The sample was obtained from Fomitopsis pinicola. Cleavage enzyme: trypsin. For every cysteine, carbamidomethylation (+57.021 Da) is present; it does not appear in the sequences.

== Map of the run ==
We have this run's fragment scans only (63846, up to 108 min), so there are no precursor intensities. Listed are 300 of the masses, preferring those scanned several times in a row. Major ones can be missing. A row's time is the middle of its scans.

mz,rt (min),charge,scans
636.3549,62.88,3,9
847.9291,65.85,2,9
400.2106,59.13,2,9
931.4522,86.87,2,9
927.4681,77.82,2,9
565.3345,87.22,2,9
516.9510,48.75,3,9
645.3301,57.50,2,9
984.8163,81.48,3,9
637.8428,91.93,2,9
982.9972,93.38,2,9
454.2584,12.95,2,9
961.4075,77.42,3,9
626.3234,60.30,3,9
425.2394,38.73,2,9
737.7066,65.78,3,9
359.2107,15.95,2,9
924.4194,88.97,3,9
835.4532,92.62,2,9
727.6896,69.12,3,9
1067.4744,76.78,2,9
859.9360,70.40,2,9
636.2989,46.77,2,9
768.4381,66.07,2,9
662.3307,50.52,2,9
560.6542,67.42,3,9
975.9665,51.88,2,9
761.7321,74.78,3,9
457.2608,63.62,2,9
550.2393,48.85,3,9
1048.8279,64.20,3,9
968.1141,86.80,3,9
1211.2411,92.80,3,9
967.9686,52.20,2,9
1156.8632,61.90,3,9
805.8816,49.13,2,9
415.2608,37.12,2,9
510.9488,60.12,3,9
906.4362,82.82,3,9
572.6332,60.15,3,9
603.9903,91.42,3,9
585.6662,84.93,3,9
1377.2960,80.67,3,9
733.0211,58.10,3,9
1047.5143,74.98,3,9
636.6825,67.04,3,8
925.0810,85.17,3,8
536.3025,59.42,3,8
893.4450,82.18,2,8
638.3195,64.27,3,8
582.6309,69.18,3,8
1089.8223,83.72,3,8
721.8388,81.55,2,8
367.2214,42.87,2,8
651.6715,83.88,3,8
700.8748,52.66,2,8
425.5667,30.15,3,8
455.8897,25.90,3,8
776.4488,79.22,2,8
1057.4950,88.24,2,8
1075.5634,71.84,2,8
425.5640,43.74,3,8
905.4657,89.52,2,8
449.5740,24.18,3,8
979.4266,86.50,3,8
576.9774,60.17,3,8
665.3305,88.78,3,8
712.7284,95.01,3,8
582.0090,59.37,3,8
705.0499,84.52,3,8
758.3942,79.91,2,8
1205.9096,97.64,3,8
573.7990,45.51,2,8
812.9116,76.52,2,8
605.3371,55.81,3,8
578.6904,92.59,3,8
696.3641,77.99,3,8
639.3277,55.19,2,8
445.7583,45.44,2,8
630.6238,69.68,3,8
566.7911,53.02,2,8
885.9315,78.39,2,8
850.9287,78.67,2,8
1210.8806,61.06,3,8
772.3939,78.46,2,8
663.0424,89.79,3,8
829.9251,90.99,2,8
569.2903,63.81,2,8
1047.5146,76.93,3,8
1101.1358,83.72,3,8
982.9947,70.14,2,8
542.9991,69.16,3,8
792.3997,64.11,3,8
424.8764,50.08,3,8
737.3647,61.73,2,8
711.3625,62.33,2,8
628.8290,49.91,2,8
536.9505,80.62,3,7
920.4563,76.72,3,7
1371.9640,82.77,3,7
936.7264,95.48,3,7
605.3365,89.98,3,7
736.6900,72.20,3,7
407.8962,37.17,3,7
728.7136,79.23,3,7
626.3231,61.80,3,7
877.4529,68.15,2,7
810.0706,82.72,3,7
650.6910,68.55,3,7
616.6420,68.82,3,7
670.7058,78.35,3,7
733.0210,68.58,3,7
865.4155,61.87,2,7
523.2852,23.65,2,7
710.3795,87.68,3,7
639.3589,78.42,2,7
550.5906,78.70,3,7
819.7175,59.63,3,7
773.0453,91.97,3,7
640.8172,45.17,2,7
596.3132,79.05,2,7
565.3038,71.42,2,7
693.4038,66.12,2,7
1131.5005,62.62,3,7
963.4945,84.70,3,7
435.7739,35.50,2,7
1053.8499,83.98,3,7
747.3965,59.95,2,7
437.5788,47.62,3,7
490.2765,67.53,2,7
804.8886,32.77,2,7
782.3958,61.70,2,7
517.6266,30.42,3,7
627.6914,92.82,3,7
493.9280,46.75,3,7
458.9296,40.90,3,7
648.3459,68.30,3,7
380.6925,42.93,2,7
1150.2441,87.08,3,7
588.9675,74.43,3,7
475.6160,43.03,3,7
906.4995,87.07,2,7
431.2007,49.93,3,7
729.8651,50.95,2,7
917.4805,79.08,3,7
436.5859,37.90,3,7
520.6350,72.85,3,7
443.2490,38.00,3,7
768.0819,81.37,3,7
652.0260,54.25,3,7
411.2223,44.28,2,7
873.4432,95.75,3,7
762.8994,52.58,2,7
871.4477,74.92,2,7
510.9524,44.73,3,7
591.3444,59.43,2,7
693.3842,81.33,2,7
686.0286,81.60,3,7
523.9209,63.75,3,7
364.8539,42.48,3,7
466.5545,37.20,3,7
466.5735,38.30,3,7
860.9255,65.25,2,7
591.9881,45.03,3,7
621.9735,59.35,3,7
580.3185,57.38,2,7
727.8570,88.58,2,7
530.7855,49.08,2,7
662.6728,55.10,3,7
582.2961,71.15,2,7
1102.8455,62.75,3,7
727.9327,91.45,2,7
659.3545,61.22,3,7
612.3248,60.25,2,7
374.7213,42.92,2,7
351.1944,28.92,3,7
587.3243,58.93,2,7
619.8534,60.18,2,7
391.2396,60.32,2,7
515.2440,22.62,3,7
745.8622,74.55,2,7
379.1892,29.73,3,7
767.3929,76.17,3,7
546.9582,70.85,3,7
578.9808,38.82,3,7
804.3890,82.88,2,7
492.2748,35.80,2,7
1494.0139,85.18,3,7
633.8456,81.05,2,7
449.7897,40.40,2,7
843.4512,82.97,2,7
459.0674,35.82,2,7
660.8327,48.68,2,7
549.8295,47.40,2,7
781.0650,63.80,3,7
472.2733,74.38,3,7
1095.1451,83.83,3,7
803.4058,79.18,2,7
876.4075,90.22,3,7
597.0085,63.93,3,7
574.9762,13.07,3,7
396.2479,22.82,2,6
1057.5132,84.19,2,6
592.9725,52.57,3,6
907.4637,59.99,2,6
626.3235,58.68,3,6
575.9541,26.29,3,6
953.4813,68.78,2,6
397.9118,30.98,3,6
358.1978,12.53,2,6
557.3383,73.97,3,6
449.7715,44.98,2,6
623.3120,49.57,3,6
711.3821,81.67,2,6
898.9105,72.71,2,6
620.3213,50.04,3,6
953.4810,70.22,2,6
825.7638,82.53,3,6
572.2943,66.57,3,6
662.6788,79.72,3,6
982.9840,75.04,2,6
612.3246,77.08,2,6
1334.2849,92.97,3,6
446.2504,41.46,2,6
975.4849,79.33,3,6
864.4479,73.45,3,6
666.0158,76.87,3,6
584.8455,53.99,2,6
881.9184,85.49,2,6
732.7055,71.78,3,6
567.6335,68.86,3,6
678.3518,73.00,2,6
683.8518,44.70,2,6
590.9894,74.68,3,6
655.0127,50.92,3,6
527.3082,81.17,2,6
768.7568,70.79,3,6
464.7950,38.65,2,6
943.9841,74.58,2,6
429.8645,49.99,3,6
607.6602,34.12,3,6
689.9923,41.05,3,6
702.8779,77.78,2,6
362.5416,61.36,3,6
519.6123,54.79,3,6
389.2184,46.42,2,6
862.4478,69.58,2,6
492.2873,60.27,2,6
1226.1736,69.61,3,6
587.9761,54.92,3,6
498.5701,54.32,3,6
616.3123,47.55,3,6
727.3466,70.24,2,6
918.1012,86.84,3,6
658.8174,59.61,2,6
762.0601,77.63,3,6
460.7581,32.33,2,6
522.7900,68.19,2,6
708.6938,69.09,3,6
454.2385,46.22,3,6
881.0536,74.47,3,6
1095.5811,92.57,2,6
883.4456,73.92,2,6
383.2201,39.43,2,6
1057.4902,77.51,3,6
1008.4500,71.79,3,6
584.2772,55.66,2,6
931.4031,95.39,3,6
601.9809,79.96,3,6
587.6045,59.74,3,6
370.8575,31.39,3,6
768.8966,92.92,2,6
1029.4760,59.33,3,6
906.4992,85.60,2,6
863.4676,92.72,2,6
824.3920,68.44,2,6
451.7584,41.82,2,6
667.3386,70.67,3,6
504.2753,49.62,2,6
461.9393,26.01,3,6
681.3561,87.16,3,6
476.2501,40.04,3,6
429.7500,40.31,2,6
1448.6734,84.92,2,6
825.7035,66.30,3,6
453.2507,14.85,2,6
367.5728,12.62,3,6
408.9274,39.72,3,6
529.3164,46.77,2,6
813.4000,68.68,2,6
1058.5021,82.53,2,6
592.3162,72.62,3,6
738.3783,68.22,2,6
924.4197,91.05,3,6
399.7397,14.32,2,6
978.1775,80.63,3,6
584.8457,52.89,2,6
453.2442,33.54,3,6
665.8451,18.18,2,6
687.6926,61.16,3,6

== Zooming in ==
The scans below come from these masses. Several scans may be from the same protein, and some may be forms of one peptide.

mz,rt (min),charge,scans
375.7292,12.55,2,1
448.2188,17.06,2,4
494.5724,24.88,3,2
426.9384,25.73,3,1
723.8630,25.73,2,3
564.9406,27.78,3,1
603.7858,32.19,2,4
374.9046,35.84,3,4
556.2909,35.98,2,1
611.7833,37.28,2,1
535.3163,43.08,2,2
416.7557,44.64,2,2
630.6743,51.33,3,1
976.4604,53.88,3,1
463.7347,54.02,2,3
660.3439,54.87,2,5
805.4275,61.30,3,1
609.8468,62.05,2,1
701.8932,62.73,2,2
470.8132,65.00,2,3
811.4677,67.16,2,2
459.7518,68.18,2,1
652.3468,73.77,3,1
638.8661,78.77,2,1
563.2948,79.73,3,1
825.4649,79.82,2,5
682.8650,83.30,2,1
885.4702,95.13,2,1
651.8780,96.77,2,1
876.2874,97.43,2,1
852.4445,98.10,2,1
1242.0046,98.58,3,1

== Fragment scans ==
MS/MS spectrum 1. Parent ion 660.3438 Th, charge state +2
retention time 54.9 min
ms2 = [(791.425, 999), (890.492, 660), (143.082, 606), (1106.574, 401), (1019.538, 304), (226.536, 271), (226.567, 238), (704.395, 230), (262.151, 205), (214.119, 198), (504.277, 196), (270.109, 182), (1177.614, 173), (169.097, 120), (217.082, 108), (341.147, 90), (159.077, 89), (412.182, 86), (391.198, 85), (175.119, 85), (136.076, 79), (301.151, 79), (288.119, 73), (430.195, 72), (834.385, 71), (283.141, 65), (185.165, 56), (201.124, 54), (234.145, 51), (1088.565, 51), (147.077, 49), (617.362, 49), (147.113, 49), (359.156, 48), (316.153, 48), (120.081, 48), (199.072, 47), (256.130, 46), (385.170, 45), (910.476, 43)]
Annotation: y1 = 175.119 | y2 = 262.151 | y3 = 391.198 | y4 = 504.277 | y5 = 617.362 | y6 = 704.395 | y7 = 791.425 | y8 = 890.492 | y9 = 1019.538 | y10 = 1106.574 | y11 = 1177.614 | b2 = 143.082 | b3 = 214.119 | b4 = 301.151 | b5 = 430.195 | y10-18 = 1088.565 | b4-18 = 283.141 | b5-18 = 412.182 | int AS = 159.077 | int SE-18 = 199.072 | int SI = 201.124 | int SE = 217.082 | int ASE-18 = 270.109 | int ASE = 288.119 | int SEV = 316.153 | int AASE = 359.156
Possible identities:
- AAASEVSSILESR (firm, 99%)

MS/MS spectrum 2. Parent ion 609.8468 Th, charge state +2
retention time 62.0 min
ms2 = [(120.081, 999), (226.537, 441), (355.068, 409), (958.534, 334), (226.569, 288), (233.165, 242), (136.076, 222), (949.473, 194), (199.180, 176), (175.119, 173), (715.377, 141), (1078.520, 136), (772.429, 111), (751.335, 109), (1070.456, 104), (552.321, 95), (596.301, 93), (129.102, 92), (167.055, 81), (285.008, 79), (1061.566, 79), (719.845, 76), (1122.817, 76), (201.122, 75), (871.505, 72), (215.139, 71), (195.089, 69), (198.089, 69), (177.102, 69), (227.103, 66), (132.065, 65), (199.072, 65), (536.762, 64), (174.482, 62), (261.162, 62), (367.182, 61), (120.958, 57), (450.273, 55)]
Annotation: y1 = 175.119 | y6 = 772.429 | y7 = 871.505 | y8 = 958.534 | b2 = 261.162 | a2 = 233.165 | imm. F = 120.081
Possible identities:
- FLSVNEQLIR (fair, 70%)
- other (speculative, 30%)

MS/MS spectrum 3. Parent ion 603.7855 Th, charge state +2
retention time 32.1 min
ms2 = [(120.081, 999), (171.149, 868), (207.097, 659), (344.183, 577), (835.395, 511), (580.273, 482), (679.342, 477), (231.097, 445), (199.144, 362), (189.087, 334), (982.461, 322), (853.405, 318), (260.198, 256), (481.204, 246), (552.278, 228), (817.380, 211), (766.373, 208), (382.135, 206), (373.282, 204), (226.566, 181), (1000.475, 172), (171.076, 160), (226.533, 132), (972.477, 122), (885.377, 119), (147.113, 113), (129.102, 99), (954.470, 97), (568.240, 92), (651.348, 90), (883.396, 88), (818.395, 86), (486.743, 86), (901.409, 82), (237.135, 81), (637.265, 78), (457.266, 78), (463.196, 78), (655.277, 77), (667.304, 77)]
Annotation: y2 = 207.097 | b2 = 199.144 | b5 = 580.273 | b6 = 679.342 | b7 = 766.373 | b8 = 853.405 | b9 = 1000.475 | y2-18 = 189.087 | b8-18 = 835.395 | b9-18 = 982.461 | a2 = 171.149 | a5 = 552.278 | a6 = 651.348 | a9 = 972.477 | int HV = 237.135 | int EDH = 382.135 | int VEDH = 481.204 | imm. F = 120.081
Possible identities:
- VVEDHVSSFTS (firm, 99%)

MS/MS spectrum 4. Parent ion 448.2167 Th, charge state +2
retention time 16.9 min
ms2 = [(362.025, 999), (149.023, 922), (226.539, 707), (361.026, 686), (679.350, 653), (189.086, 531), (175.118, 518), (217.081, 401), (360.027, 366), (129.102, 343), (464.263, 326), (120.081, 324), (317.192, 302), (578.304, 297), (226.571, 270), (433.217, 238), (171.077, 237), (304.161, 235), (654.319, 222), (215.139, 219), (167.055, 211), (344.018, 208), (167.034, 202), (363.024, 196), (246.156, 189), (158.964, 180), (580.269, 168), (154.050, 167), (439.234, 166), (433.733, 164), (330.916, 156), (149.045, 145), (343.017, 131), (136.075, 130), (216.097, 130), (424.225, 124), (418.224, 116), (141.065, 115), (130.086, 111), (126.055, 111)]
Annotation: y1 = 175.118 | y2 = 246.156 | y3 = 317.192 | y4 = 464.263 | y5 = 578.304 | y6 = 679.350 | b2 = 217.081 | a2 = 189.086 | imm. F = 120.081
Possible identities:
- SETNFAAR (firm, 99%)

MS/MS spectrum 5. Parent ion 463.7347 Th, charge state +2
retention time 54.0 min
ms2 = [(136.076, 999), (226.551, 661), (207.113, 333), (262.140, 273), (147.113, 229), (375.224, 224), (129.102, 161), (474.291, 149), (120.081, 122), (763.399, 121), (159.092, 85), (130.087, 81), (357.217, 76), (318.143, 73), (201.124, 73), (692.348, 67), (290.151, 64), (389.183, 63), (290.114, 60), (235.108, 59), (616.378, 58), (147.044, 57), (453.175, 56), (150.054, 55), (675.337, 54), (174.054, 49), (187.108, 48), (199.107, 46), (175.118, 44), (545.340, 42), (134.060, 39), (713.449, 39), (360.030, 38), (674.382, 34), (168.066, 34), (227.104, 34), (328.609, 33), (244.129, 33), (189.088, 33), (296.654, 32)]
Annotation: none
Possible identities: none found

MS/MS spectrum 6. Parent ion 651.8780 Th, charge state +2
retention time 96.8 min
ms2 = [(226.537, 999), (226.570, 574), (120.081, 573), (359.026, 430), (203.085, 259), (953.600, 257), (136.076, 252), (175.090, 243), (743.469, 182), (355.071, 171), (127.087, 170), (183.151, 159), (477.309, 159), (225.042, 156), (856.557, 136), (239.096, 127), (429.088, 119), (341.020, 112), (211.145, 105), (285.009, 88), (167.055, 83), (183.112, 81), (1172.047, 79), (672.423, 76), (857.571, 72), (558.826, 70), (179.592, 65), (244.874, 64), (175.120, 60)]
Annotation: y6 = 672.423 | y7 = 743.469 | y8 = 856.557 | y9 = 953.600 | y9^2+ = 477.309 | b2 = 203.085 | a2 = 175.090 | imm. F = 120.081
Possible identities:
- AMFPLALEVLAK (good, 90%)

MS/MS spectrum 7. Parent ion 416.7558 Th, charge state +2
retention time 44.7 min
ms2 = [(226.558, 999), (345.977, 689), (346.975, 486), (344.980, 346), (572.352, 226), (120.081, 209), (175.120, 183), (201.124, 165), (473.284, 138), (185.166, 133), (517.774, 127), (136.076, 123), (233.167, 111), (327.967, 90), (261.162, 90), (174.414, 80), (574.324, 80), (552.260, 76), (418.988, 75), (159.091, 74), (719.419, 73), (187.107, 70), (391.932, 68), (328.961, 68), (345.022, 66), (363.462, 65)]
Annotation: y1 = 175.120 | y4 = 473.284 | y5 = 572.352 | y6 = 719.419 | b2 = 261.162 | a2 = 233.167 | imm. F = 120.081
Possible identities:
- IFVLQGR (fair, 80%)
- other (speculative, 20%)

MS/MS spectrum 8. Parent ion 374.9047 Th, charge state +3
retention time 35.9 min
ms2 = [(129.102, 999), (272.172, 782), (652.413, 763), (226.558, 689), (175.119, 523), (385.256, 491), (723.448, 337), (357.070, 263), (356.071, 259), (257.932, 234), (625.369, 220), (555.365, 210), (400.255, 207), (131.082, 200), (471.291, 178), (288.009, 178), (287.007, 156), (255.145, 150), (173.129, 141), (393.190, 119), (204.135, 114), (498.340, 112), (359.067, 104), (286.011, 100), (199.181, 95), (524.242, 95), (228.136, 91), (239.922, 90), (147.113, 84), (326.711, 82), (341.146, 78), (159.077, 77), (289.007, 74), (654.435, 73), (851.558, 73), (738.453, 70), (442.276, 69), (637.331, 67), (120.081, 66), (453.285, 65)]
Annotation: y1 = 175.119 | y2 = 272.172 | y3 = 385.256 | y4 = 498.340 | y5 = 555.365 | y6 = 652.413 | y6^2+ = 326.711 | y7 = 723.448 | y8 = 851.558 | b2 = 159.077 | b4 = 400.255 | b5 = 471.291 | b7 = 625.369 | b8 = 738.453 | y2-17 = 255.145 | b5-18 = 453.285 | a2 = 131.082
Possible identities:
- ASLKAPGILPR (firm, 99%)

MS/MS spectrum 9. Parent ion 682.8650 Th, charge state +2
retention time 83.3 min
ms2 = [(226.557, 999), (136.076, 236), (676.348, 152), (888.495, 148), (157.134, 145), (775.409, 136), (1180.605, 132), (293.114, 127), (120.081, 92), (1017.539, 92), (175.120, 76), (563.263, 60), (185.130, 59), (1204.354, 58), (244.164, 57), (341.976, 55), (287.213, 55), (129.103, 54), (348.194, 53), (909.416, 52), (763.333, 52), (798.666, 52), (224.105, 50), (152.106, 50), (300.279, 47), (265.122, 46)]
Annotation: y1 = 175.120 | y4 = 563.263 | y5 = 676.348 | y6 = 775.409 | y7 = 888.495 | y8 = 1017.539 | y9 = 1180.605 | b2 = 185.130 | b3 = 348.194 | a2 = 157.134 | int YE-28 = 265.122 | int YE = 293.114 | imm. Y = 136.076
Possible identities:
- AIYELVLEMQR (firm, 99%)

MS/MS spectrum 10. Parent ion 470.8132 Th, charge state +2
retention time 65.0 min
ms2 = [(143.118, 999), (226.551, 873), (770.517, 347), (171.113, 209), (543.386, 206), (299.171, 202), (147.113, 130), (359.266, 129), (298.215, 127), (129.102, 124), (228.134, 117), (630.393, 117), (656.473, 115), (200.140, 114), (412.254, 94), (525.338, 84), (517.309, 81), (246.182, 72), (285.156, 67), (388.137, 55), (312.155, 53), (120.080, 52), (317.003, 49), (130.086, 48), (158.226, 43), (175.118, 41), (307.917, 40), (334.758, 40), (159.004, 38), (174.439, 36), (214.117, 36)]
Annotation: y1 = 147.113 | y2 = 246.182 | y3 = 359.266 | y5 = 543.386 | y6 = 656.473 | y7 = 770.517 | b2 = 171.113 | b3 = 285.156 | y1-18 = 129.102 | y1-17 = 130.086 | a2 = 143.118 | int NL-28 = 200.140 | int NL = 228.134 | int LAL = 298.215 | int NLA = 299.171 | int NLAL = 412.254
Possible identities:
- AVNLALLVK (firm, 99%)

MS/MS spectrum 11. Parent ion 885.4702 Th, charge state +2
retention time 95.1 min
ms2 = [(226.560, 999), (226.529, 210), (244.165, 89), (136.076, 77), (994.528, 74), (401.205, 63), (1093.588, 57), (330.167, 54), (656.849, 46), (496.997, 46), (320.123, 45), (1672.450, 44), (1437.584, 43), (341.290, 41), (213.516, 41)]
Annotation: y2 = 244.165 | y10 = 994.528 | y11 = 1093.588 | b3 = 330.167 | b4 = 401.205 | imm. Y = 136.076
Possible identities:
- DTLAYLVFSSGTTGLPK (good, 90%)

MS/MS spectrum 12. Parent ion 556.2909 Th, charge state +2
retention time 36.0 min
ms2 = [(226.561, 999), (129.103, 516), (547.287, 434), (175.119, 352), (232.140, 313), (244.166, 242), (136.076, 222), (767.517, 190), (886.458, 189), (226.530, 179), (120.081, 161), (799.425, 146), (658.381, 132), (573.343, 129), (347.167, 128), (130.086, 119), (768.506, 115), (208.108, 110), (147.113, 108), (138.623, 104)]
Annotation: y1 = 175.119 | y2 = 232.140 | y3 = 347.167 | y5 = 573.343 | y7 = 799.425 | y8 = 886.458 | b2-18 = 208.108 | p-18^2+ = 547.287
Possible identities:
- QPSPELLDGR (firm, 99%)

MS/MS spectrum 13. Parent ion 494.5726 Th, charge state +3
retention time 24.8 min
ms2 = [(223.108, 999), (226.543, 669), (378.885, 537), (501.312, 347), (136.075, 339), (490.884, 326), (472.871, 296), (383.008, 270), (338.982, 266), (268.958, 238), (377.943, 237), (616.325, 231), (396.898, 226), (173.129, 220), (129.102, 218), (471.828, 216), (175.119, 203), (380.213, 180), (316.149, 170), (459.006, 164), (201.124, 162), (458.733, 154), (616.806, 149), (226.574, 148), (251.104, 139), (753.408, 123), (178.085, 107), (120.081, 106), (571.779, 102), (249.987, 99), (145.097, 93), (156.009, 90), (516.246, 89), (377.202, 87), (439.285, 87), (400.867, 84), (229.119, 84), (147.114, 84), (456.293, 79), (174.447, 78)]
Annotation: y1 = 175.119 | y4 = 501.312 | y6^2+ = 377.202 | y7^2+ = 458.733 | y8^2+ = 516.246 | b2 = 251.104 | a2 = 223.108 | int SID = 316.149 | imm. Y = 136.075
Possible identities:
- SYSIDYHDPTKR (firm, 99%)

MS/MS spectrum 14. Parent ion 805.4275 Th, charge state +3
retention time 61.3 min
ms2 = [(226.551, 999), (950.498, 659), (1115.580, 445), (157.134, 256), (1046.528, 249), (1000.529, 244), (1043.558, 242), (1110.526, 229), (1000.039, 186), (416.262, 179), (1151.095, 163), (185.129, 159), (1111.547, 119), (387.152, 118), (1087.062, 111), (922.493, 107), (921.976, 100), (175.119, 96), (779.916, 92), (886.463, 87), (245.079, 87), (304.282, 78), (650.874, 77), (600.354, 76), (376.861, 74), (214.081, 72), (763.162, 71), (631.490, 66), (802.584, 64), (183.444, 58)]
Annotation: y1 = 175.119 | y4 = 416.262 | y12^2+ = 600.354 | y13^2+ = 650.874 | y15^2+ = 779.916 | y17^2+ = 886.463 | y18^2+ = 921.976 | y19^2+ = 950.498 | y20^2+ = 1000.039 | y21^2+ = 1043.558 | y22^2+ = 1087.062 | y23^2+ = 1115.580 | y24^2+ = 1151.095 | b2 = 185.129 | a2 = 157.134
Possible identities:
- IAGSSVGANVEETGRVLSVGDGIAR (firm, 99%)

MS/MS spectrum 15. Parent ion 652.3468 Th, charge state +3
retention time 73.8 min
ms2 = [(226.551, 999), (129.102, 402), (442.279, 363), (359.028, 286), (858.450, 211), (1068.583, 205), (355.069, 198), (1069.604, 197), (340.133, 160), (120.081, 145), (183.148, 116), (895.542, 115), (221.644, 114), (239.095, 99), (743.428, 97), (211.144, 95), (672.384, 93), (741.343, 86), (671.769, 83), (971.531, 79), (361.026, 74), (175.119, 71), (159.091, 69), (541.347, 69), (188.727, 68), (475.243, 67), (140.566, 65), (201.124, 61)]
Annotation: y1 = 175.119 | y4 = 442.279 | y4^2+ = 221.644 | y5 = 541.347 | y6 = 672.384 | y7 = 743.428 | y8 = 858.450 | y9 = 971.531 | y10 = 1068.583 | b3-17 = 340.133 | b7-18 = 741.343
Possible identities:
- QPMMTGIKPIDAMVPIGR (good, 90%)

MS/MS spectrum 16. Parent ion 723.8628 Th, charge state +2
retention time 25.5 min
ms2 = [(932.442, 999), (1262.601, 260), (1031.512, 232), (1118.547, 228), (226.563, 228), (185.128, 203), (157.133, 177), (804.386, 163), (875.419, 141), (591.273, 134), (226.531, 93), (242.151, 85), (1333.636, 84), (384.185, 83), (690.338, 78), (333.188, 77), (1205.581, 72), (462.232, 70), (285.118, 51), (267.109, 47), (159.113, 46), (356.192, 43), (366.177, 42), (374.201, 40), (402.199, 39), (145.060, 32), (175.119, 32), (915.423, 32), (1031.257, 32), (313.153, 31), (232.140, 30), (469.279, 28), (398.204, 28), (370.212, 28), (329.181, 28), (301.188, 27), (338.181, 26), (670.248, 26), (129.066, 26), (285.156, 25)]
Annotation: y1 = 175.119 | y2 = 232.140 | y3 = 333.188 | y4 = 462.232 | y5 = 591.273 | y6 = 690.338 | y7 = 804.386 | y8 = 875.419 | y9 = 932.442 | y10 = 1031.512 | y11 = 1118.547 | y12 = 1205.581 | y13 = 1262.601 | y14 = 1333.636 | b2 = 185.128 | b3 = 242.151 | b4 = 329.181 | y9-17 = 915.423 | b5-18 = 398.204 | a2 = 157.133 | a4 = 301.188 | int AG = 129.066 | int GS = 145.060 | int ANV = 285.156
Possible identities:
- IAGSSVGANVEETGR (firm, 99%)

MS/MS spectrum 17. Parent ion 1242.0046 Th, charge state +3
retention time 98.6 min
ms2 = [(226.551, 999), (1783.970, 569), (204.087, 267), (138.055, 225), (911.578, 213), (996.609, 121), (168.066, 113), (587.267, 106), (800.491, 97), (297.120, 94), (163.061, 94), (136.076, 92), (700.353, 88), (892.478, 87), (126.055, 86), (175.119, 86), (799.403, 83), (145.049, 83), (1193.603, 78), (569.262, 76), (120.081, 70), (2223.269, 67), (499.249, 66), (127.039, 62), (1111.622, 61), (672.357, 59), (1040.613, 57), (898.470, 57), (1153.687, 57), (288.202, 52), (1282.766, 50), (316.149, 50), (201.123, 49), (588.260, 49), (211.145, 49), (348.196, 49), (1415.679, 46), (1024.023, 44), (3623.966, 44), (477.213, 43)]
Annotation: y7 = 800.491 | y9 = 996.609 | y10 = 1111.622 | b4 = 477.213 | b3-17 = 297.120 | b5-18 = 587.267 | imm. Y = 136.076
Possible identities:
- QGQYQPLSMEIQVPIIYAGVNGLLDPVPVDKITK (tentative, 60%)
- other (tentative, 40%)

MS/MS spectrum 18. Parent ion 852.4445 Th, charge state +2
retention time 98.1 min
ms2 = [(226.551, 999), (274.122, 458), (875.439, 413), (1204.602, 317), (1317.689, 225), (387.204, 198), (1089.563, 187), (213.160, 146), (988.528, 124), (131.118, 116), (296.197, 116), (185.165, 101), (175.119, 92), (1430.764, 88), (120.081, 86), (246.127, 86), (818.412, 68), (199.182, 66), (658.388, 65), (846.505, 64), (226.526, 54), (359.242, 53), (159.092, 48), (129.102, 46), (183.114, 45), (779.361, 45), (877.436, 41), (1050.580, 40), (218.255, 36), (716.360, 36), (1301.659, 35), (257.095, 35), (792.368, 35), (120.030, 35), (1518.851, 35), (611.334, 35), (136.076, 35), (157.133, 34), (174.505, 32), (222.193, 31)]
Annotation: y1 = 175.119 | y3 = 359.242 | y6 = 658.388 | y7 = 818.412 | y8 = 875.439 | y9 = 988.528 | y10 = 1089.563 | y11 = 1204.602 | y12 = 1317.689 | y13 = 1430.764 | b2 = 274.122 | b3 = 387.204 | b6 = 716.360 | a2 = 246.127
Possible identities:
- LCLIDTIGCGLEALR (firm, 99%)

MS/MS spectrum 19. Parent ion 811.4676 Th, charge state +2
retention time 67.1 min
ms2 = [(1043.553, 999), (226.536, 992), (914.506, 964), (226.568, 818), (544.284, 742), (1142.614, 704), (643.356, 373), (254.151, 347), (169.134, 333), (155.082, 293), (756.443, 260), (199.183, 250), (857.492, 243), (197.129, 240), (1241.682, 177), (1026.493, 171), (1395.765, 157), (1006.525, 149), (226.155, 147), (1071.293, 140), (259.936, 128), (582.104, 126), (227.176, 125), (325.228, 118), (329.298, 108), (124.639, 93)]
Annotation: y5 = 544.284 | y6 = 643.356 | y7 = 756.443 | y8 = 857.492 | y9 = 914.506 | y10 = 1043.553 | y11 = 1142.614 | y12 = 1241.682 | y14 = 1395.765 | b2 = 227.176 | a2 = 199.183 | int GP = 155.082 | int PV-28 = 169.134 | int PV = 197.129 | int GPV = 254.151
Possible identities:
- LLGPVVEGTIVPNGTR (firm, 99%)

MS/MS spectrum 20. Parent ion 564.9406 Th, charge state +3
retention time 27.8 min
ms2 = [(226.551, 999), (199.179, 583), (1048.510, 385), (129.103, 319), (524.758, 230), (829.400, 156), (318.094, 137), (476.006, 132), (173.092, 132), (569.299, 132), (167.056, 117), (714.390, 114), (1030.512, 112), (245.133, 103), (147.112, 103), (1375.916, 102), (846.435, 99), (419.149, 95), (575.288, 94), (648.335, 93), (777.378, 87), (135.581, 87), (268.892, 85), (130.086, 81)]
Annotation: y1 = 147.112 | y5 = 569.299 | y7 = 777.378 | y10 = 1048.510 | y10^2+ = 524.758 | y11^2+ = 575.288 | b8 = 829.400 | y1-18 = 129.103 | y1-17 = 130.086 | y10-18 = 1030.512 | a2 = 199.179 | int DSD = 318.094
Possible identities:
- LIDSDTPSSAHSFTSK (good, 90%)

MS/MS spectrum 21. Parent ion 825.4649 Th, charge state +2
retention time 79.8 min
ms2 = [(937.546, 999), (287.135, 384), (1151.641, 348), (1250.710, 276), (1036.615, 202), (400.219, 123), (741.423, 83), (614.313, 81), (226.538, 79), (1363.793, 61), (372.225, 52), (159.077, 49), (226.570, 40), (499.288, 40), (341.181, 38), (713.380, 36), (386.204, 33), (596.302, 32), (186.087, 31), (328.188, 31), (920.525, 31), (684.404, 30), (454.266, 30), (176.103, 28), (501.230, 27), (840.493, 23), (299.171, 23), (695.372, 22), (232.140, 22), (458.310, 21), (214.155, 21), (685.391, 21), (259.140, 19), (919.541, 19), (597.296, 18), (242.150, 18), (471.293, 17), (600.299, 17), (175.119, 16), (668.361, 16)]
Annotation: y1 = 175.119 | y2 = 232.140 | y4 = 458.310 | y6 = 684.404 | y7 = 741.423 | y8 = 840.493 | y9 = 937.546 | y10 = 1036.615 | y11 = 1151.641 | y12 = 1250.710 | y13 = 1363.793 | b2 = 159.077 | b3 = 287.135 | b4 = 400.219 | b5 = 499.288 | b6 = 614.313 | b7 = 713.380 | y9-18 = 919.541 | y9-17 = 920.525 | b6-18 = 596.302 | b7-18 = 695.372 | a3 = 259.140 | a4 = 372.225 | a5 = 471.293 | a7 = 685.391 | int GQ = 186.087 | int QI-28 = 214.155 | int QI = 242.150 | int GQI = 299.171 | int IVD = 328.188
Possible identities:
- TGQIVDVPVGPELLGR (firm, 99%)

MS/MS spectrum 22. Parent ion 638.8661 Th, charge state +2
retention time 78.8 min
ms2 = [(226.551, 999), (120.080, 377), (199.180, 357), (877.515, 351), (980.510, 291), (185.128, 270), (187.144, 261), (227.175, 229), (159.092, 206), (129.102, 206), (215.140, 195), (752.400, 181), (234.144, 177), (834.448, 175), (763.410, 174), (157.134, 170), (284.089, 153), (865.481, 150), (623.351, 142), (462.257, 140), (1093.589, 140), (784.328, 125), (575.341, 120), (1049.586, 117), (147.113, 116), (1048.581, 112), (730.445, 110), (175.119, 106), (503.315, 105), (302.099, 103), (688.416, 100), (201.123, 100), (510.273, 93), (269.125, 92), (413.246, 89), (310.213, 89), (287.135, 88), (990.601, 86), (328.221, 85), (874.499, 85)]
Annotation: y1 = 147.113 | y5 = 503.315 | y7 = 730.445 | y8 = 877.515 | y9 = 990.601 | b4 = 287.135 | y1-18 = 129.102 | y2-17 = 201.123 | b4-18 = 269.125 | imm. F = 120.080
Possible identities:
- AGGTLFNLTALAK (good, 90%)
Looks chimeric with: LALDLEIATYR (2+), giving y1 = 175.119 | b2 = 185.128 | y5 = 623.351 | y7 = 865.481 | y8 = 980.510 | y9 = 1093.589

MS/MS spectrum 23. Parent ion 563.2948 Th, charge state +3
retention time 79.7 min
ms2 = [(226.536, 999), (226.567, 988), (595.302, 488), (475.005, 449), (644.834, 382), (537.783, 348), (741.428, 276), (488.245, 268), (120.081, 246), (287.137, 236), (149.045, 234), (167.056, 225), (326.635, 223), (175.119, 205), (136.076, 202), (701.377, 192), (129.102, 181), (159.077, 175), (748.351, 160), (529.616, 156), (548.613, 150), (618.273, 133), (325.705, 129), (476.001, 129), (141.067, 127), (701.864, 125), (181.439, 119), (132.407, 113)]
Annotation: y1 = 175.119 | y9^2+ = 488.245 | y10^2+ = 537.783 | y11^2+ = 595.302 | y12^2+ = 644.834 | y13^2+ = 701.377 | y15^3+ = 529.616 | b2 = 159.077 | b3 = 287.137 | b2-18 = 141.067
Possible identities:
- TGQIVDVPVGPELLGR and a calcium ion in place of two protons (+37.947 Da), position not fixed by the fragments (tentative, 40%)
- other (tentative, 60%)

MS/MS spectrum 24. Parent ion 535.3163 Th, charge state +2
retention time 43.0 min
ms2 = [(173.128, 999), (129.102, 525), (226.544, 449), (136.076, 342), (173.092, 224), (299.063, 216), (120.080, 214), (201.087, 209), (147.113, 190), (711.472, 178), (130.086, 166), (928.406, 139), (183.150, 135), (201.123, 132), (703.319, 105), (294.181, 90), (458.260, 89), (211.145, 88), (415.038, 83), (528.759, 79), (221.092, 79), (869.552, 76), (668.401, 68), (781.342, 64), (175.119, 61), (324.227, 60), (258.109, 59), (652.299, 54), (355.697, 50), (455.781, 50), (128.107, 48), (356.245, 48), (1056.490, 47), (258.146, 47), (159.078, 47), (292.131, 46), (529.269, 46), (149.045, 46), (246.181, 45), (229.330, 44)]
Annotation: y1 = 147.113 | y6 = 711.472 | y6^2+ = 356.245 | y8 = 869.552 | b2 = 201.087 | b3 = 258.109 | y1-18 = 129.102 | y1-17 = 130.086 | y2-17 = 258.146 | a2 = 173.092 | int PLL = 324.227
Possible identities:
- AEGTPLLLQK (good, 90%)

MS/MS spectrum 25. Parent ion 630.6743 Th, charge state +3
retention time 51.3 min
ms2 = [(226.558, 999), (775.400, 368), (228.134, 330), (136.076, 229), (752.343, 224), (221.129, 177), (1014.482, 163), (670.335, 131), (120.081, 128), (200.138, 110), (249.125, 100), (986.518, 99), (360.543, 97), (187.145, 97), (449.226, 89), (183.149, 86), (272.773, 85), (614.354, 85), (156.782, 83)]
Annotation: y9 = 986.518 | y12^2+ = 670.335 | y14^2+ = 775.400 | b3 = 228.134 | a3 = 200.138
Possible identities:
- AGVIPISEHQDTVGPLTR (tentative, 60%)
- other (tentative, 40%)

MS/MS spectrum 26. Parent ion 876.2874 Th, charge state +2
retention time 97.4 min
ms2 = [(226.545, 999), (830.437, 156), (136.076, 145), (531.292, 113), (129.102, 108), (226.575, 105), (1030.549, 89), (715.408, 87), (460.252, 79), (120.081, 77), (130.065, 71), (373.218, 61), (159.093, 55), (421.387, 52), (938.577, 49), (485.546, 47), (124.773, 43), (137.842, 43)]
Annotation: none
Possible identities: no peptide assigned

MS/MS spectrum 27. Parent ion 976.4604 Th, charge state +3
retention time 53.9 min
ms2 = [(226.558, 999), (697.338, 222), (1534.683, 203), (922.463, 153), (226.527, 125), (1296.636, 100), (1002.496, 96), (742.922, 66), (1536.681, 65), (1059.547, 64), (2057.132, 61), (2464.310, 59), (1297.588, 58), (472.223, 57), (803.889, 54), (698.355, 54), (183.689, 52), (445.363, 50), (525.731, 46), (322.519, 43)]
Annotation: y8 = 922.463 | y11 = 1296.636 | y12^2+ = 697.338 | b9 = 1002.496 | b14 = 1534.683
Possible identities:
- VYQRPGVSDGVTCDPPNYPTADYISR (tentative, 60%)
- other (tentative, 40%)

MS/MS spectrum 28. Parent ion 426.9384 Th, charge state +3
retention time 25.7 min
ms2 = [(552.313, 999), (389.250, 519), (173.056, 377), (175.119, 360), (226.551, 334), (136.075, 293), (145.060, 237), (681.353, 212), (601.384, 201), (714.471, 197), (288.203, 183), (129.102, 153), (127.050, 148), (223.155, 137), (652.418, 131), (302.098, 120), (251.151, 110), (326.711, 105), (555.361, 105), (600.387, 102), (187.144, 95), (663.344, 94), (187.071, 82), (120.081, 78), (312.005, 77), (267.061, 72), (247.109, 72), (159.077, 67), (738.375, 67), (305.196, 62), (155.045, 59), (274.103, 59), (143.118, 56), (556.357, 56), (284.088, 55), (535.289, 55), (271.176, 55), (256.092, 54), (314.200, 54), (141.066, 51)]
Compared with scan 8, the neutral mass is about 156.10 Da heavier. Recurring here: that scan's y1, y5, y6 and y6^2+. Moved by the same mass: that scan's b4 to 556.357 (b5 here).
Annotation: y1 = 175.119 | y5 = 555.361 | y6 = 652.418 | y6^2+ = 326.711 | b5 = 556.357 | b6^2+ = 314.200 | b6-18^2+ = 305.196
Possible identities:
- RASLKAPGILPR (good, 90%)
Looks chimeric with: DGEYTLR (2+), giving b2 = 173.056 | y2 = 288.203 | b3 = 302.098 | y3 = 389.250 | y4 = 552.313 | y5 = 681.353 | y6 = 738.375

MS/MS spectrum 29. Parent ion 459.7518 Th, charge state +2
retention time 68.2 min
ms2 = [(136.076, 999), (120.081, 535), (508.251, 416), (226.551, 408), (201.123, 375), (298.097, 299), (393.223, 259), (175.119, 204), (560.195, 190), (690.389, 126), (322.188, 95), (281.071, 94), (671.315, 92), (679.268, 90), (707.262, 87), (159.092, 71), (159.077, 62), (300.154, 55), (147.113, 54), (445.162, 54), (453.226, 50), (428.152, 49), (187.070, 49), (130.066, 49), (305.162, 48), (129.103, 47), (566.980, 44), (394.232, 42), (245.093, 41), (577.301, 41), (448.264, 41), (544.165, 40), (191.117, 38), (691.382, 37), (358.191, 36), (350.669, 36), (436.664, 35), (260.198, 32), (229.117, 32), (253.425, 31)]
Annotation: y1 = 147.113 | y2 = 260.198 | y4 = 448.264 | y5 = 577.301 | y6 = 690.389 | b2 = 229.117 | y1-18 = 129.103 | a2 = 201.123
Possible identities:
- DILEGMIK (good, 90%)
Looks chimeric with: CHFDFYDAFR (3+), giving y1 = 175.119 | b2 = 298.097 | y2 = 322.188 | y3 = 393.223 | y4 = 508.251 | b4 = 560.195 | y5 = 671.315 | b5 = 707.262

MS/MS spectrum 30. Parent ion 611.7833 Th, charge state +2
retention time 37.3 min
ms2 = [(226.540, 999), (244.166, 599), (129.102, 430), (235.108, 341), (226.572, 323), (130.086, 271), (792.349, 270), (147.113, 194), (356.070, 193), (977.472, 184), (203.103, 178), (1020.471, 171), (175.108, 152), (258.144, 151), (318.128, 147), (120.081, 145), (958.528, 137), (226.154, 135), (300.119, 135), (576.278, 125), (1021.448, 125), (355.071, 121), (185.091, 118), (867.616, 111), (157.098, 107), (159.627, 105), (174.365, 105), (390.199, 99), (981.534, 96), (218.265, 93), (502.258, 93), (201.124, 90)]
Annotation: y1 = 147.113 | y3 = 390.199 | y4 = 576.278 | y6 = 792.349 | y8 = 1020.471 | b2 = 203.103 | b3 = 318.128 | y1-18 = 129.102 | y1-17 = 130.086 | y2-17 = 258.144 | b2-18 = 185.091 | b3-18 = 300.119 | a2 = 175.108
Possible identities:
- TTDISEWDQK (firm, 99%)

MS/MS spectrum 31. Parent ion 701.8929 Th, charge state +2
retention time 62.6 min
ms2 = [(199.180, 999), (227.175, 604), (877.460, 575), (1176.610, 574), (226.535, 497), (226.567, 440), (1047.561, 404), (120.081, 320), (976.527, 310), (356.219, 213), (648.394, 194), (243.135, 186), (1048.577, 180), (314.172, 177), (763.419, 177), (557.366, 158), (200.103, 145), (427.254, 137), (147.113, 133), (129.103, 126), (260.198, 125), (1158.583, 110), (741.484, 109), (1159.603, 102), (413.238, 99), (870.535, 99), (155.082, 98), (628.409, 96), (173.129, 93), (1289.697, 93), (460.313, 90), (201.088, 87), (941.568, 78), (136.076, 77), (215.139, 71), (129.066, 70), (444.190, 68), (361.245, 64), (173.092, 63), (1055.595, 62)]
Annotation: y1 = 147.113 | y2 = 260.198 | y4 = 460.313 | y6 = 648.394 | y7 = 763.419 | y8 = 877.460 | y9 = 976.527 | y10 = 1047.561 | y11 = 1176.610 | y12 = 1289.697 | b2 = 227.175 | b3 = 356.219 | b4 = 427.254 | y1-18 = 129.103 | y11-18 = 1158.583 | a2 = 199.180 | int EA-28 = 173.092 | int EA = 201.088 | int LE-28 = 215.139 | int LE = 243.135 | int LEA = 314.172 | int LEAV = 413.238
Possible identities:
- ILEAVNDSTSLLK (firm, 99%)
Looks chimeric with: AGAFNAEIAPVTIK (2+), giving b2 = 129.066 | b3 = 200.103 | y3 = 361.245 | y5 = 557.366 | y7 = 741.484 | y8 = 870.535 | y9 = 941.568

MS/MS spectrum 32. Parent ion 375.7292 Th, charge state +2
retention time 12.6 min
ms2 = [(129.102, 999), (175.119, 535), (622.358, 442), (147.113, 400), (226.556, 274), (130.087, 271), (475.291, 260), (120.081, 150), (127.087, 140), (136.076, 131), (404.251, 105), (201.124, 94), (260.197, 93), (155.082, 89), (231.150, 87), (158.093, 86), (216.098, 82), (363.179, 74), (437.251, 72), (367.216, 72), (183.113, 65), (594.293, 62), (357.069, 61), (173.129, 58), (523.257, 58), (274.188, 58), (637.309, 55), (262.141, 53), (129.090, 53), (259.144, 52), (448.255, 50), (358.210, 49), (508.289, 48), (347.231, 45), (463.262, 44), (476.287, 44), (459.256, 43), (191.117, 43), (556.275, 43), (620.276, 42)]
Annotation: y1 = 147.113 | y2 = 260.197 | y3 = 347.231 | y4 = 404.251 | y5 = 475.291 | y6 = 622.358 | y1-18 = 129.102 | y1-17 = 130.087 | b2-17 = 259.144 | p-17^2+ = 367.216 | int AGS = 216.098 | imm. F = 120.081
Possible identities:
- KFAGSLK (firm, 98%)

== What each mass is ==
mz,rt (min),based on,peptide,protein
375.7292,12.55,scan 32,KFAGSLK,ATP synthase subunit alpha (A0A165MIZ7)
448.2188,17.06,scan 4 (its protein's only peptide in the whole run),SETNFAAR,Endoplasmic reticulum transmembrane protein (S8E699) (rests on one peptide)
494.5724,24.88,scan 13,SYSIDYHDPTKR,2-methylcitrate dehydratase (S8F7X0)
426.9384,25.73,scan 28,RASLKAPGILPR,ATP synthase subunit alpha (A0A165MIZ7)
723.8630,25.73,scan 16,IAGSSVGANVEETGR,ATP synthase subunit alpha (A0A165MIZ7)
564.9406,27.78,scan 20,LIDSDTPSSAHSFTSK,GH16 domain-containing protein (S8FA06)
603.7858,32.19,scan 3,VVEDHVSSFTS,ATP synthase subunit alpha (A0A165MIZ7)
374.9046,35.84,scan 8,ASLKAPGILPR,ATP synthase subunit alpha (A0A165MIZ7)
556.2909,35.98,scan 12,QPSPELLDGR,Acetyl-CoA synthetase-like protein (S8FVW0)
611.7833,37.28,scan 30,TTDISEWDQK,E3 ubiquitin ligase complex SCF subunit (A0A165RY72)
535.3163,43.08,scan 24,AEGTPLLLQK,2-methylcitrate dehydratase (S8F7X0)
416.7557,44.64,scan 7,IFVLQGR (uncertain),"Acetyl-CoA synthetase-like protein (S8FVW0), if the peptide is right"
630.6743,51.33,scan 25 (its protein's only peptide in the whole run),AGVIPISEHQDTVGPLTR (uncertain),"Amidase signature enzyme (A0A165PQQ1), if the peptide is right (rests on one peptide)"
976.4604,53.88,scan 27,VYQRPGVSDGVTCDPPNYPTADYISR (uncertain),"GH16 domain-containing protein (S8FA06), if the peptide is right"
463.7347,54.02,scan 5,unknown,-
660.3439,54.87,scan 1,AAASEVSSILESR,ATP synthase subunit alpha (A0A165MIZ7)
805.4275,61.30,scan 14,IAGSSVGANVEETGRVLSVGDGIAR,ATP synthase subunit alpha (A0A165MIZ7)
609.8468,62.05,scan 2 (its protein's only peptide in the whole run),FLSVNEQLIR (uncertain),"Small ribosomal subunit protein mS29 (S8FP50), if the peptide is right (rests on one peptide)"
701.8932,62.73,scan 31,ILEAVNDSTSLLK,2-methylcitrate dehydratase (S8F7X0)
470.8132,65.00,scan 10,AVNLALLVK,2-methylcitrate dehydratase (S8F7X0)
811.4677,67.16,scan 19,LLGPVVEGTIVPNGTR,2-methylcitrate dehydratase (S8F7X0)
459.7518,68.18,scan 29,DILEGMIK,2-methylcitrate dehydratase (S8F7X0)
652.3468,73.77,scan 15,QPMMTGIKPIDAMVPIGR,ATP synthase subunit alpha (A0A165MIZ7)
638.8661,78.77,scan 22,AGGTLFNLTALAK,Uncharacterized protein (S8FLH8)
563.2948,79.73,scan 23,TGQIVDVPVGPELLGR with a calcium ion in place of two protons (+37.947 Da); the site is not settled (only a guess),"ATP synthase subunit alpha (A0A165MIZ7), if the peptide is right"
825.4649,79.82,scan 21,TGQIVDVPVGPELLGR,ATP synthase subunit alpha (A0A165MIZ7)
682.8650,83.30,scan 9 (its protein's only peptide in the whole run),AIYELVLEMQR,Aminopeptidase P N-terminal domain-containing protein (A0A165NFF8) (rests on one peptide)
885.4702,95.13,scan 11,DTLAYLVFSSGTTGLPK,Acetyl-CoA synthetase-like protein (S8FVW0)
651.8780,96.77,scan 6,AMFPLALEVLAK,Uncharacterized protein (S8FLH8)
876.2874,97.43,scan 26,unknown,-
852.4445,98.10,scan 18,LCLIDTIGCGLEALR,2-methylcitrate dehydratase (S8F7X0)
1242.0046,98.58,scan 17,QGQYQPLSMEIQVPIIYAGVNGLLDPVPVDKITK (uncertain),"ATP synthase subunit alpha (A0A165MIZ7), if the peptide is right"

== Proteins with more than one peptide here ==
- Scans 1, 3, 8, 14, 15, 16, 21, 28 and 32: 9 peptides of ATP synthase subunit alpha (DAEQUDRAFT_696683, A0A165MIZ7, Daedalea quercina). These scans cover residues 38-75, 126-141, 163-174, 179-196, 420-426 and 534-544 of its 544 residues. Scans 17 and 23 may belong here too.
- Scans 6 and 22: 2 peptides of Uncharacterized protein (FOMPIDRAFT_1164416, S8FLH8, Fomitopsis schrenkii). These scans cover residues 147-159 and 379-390 of its 435 residues.
- Scans 10, 13, 18, 19, 24, 29 and 31: 7 peptides of 2-methylcitrate dehydratase (FOMPIDRAFT_1024908, S8F7X0, Fomitopsis schrenkii). These scans cover residues 40-54, 61-76, 139-146, 228-236, 386-397, 429-438 and 455-467 of its 480 residues.
- Scans 11 and 12: 2 peptides of Acetyl-CoA synthetase-like protein (FOMPIDRAFT_1034414, S8FVW0, Fomitopsis schrenkii). These scans cover residues 186-202 and 355-364 of its 567 residues. Scan 7 may belong here too.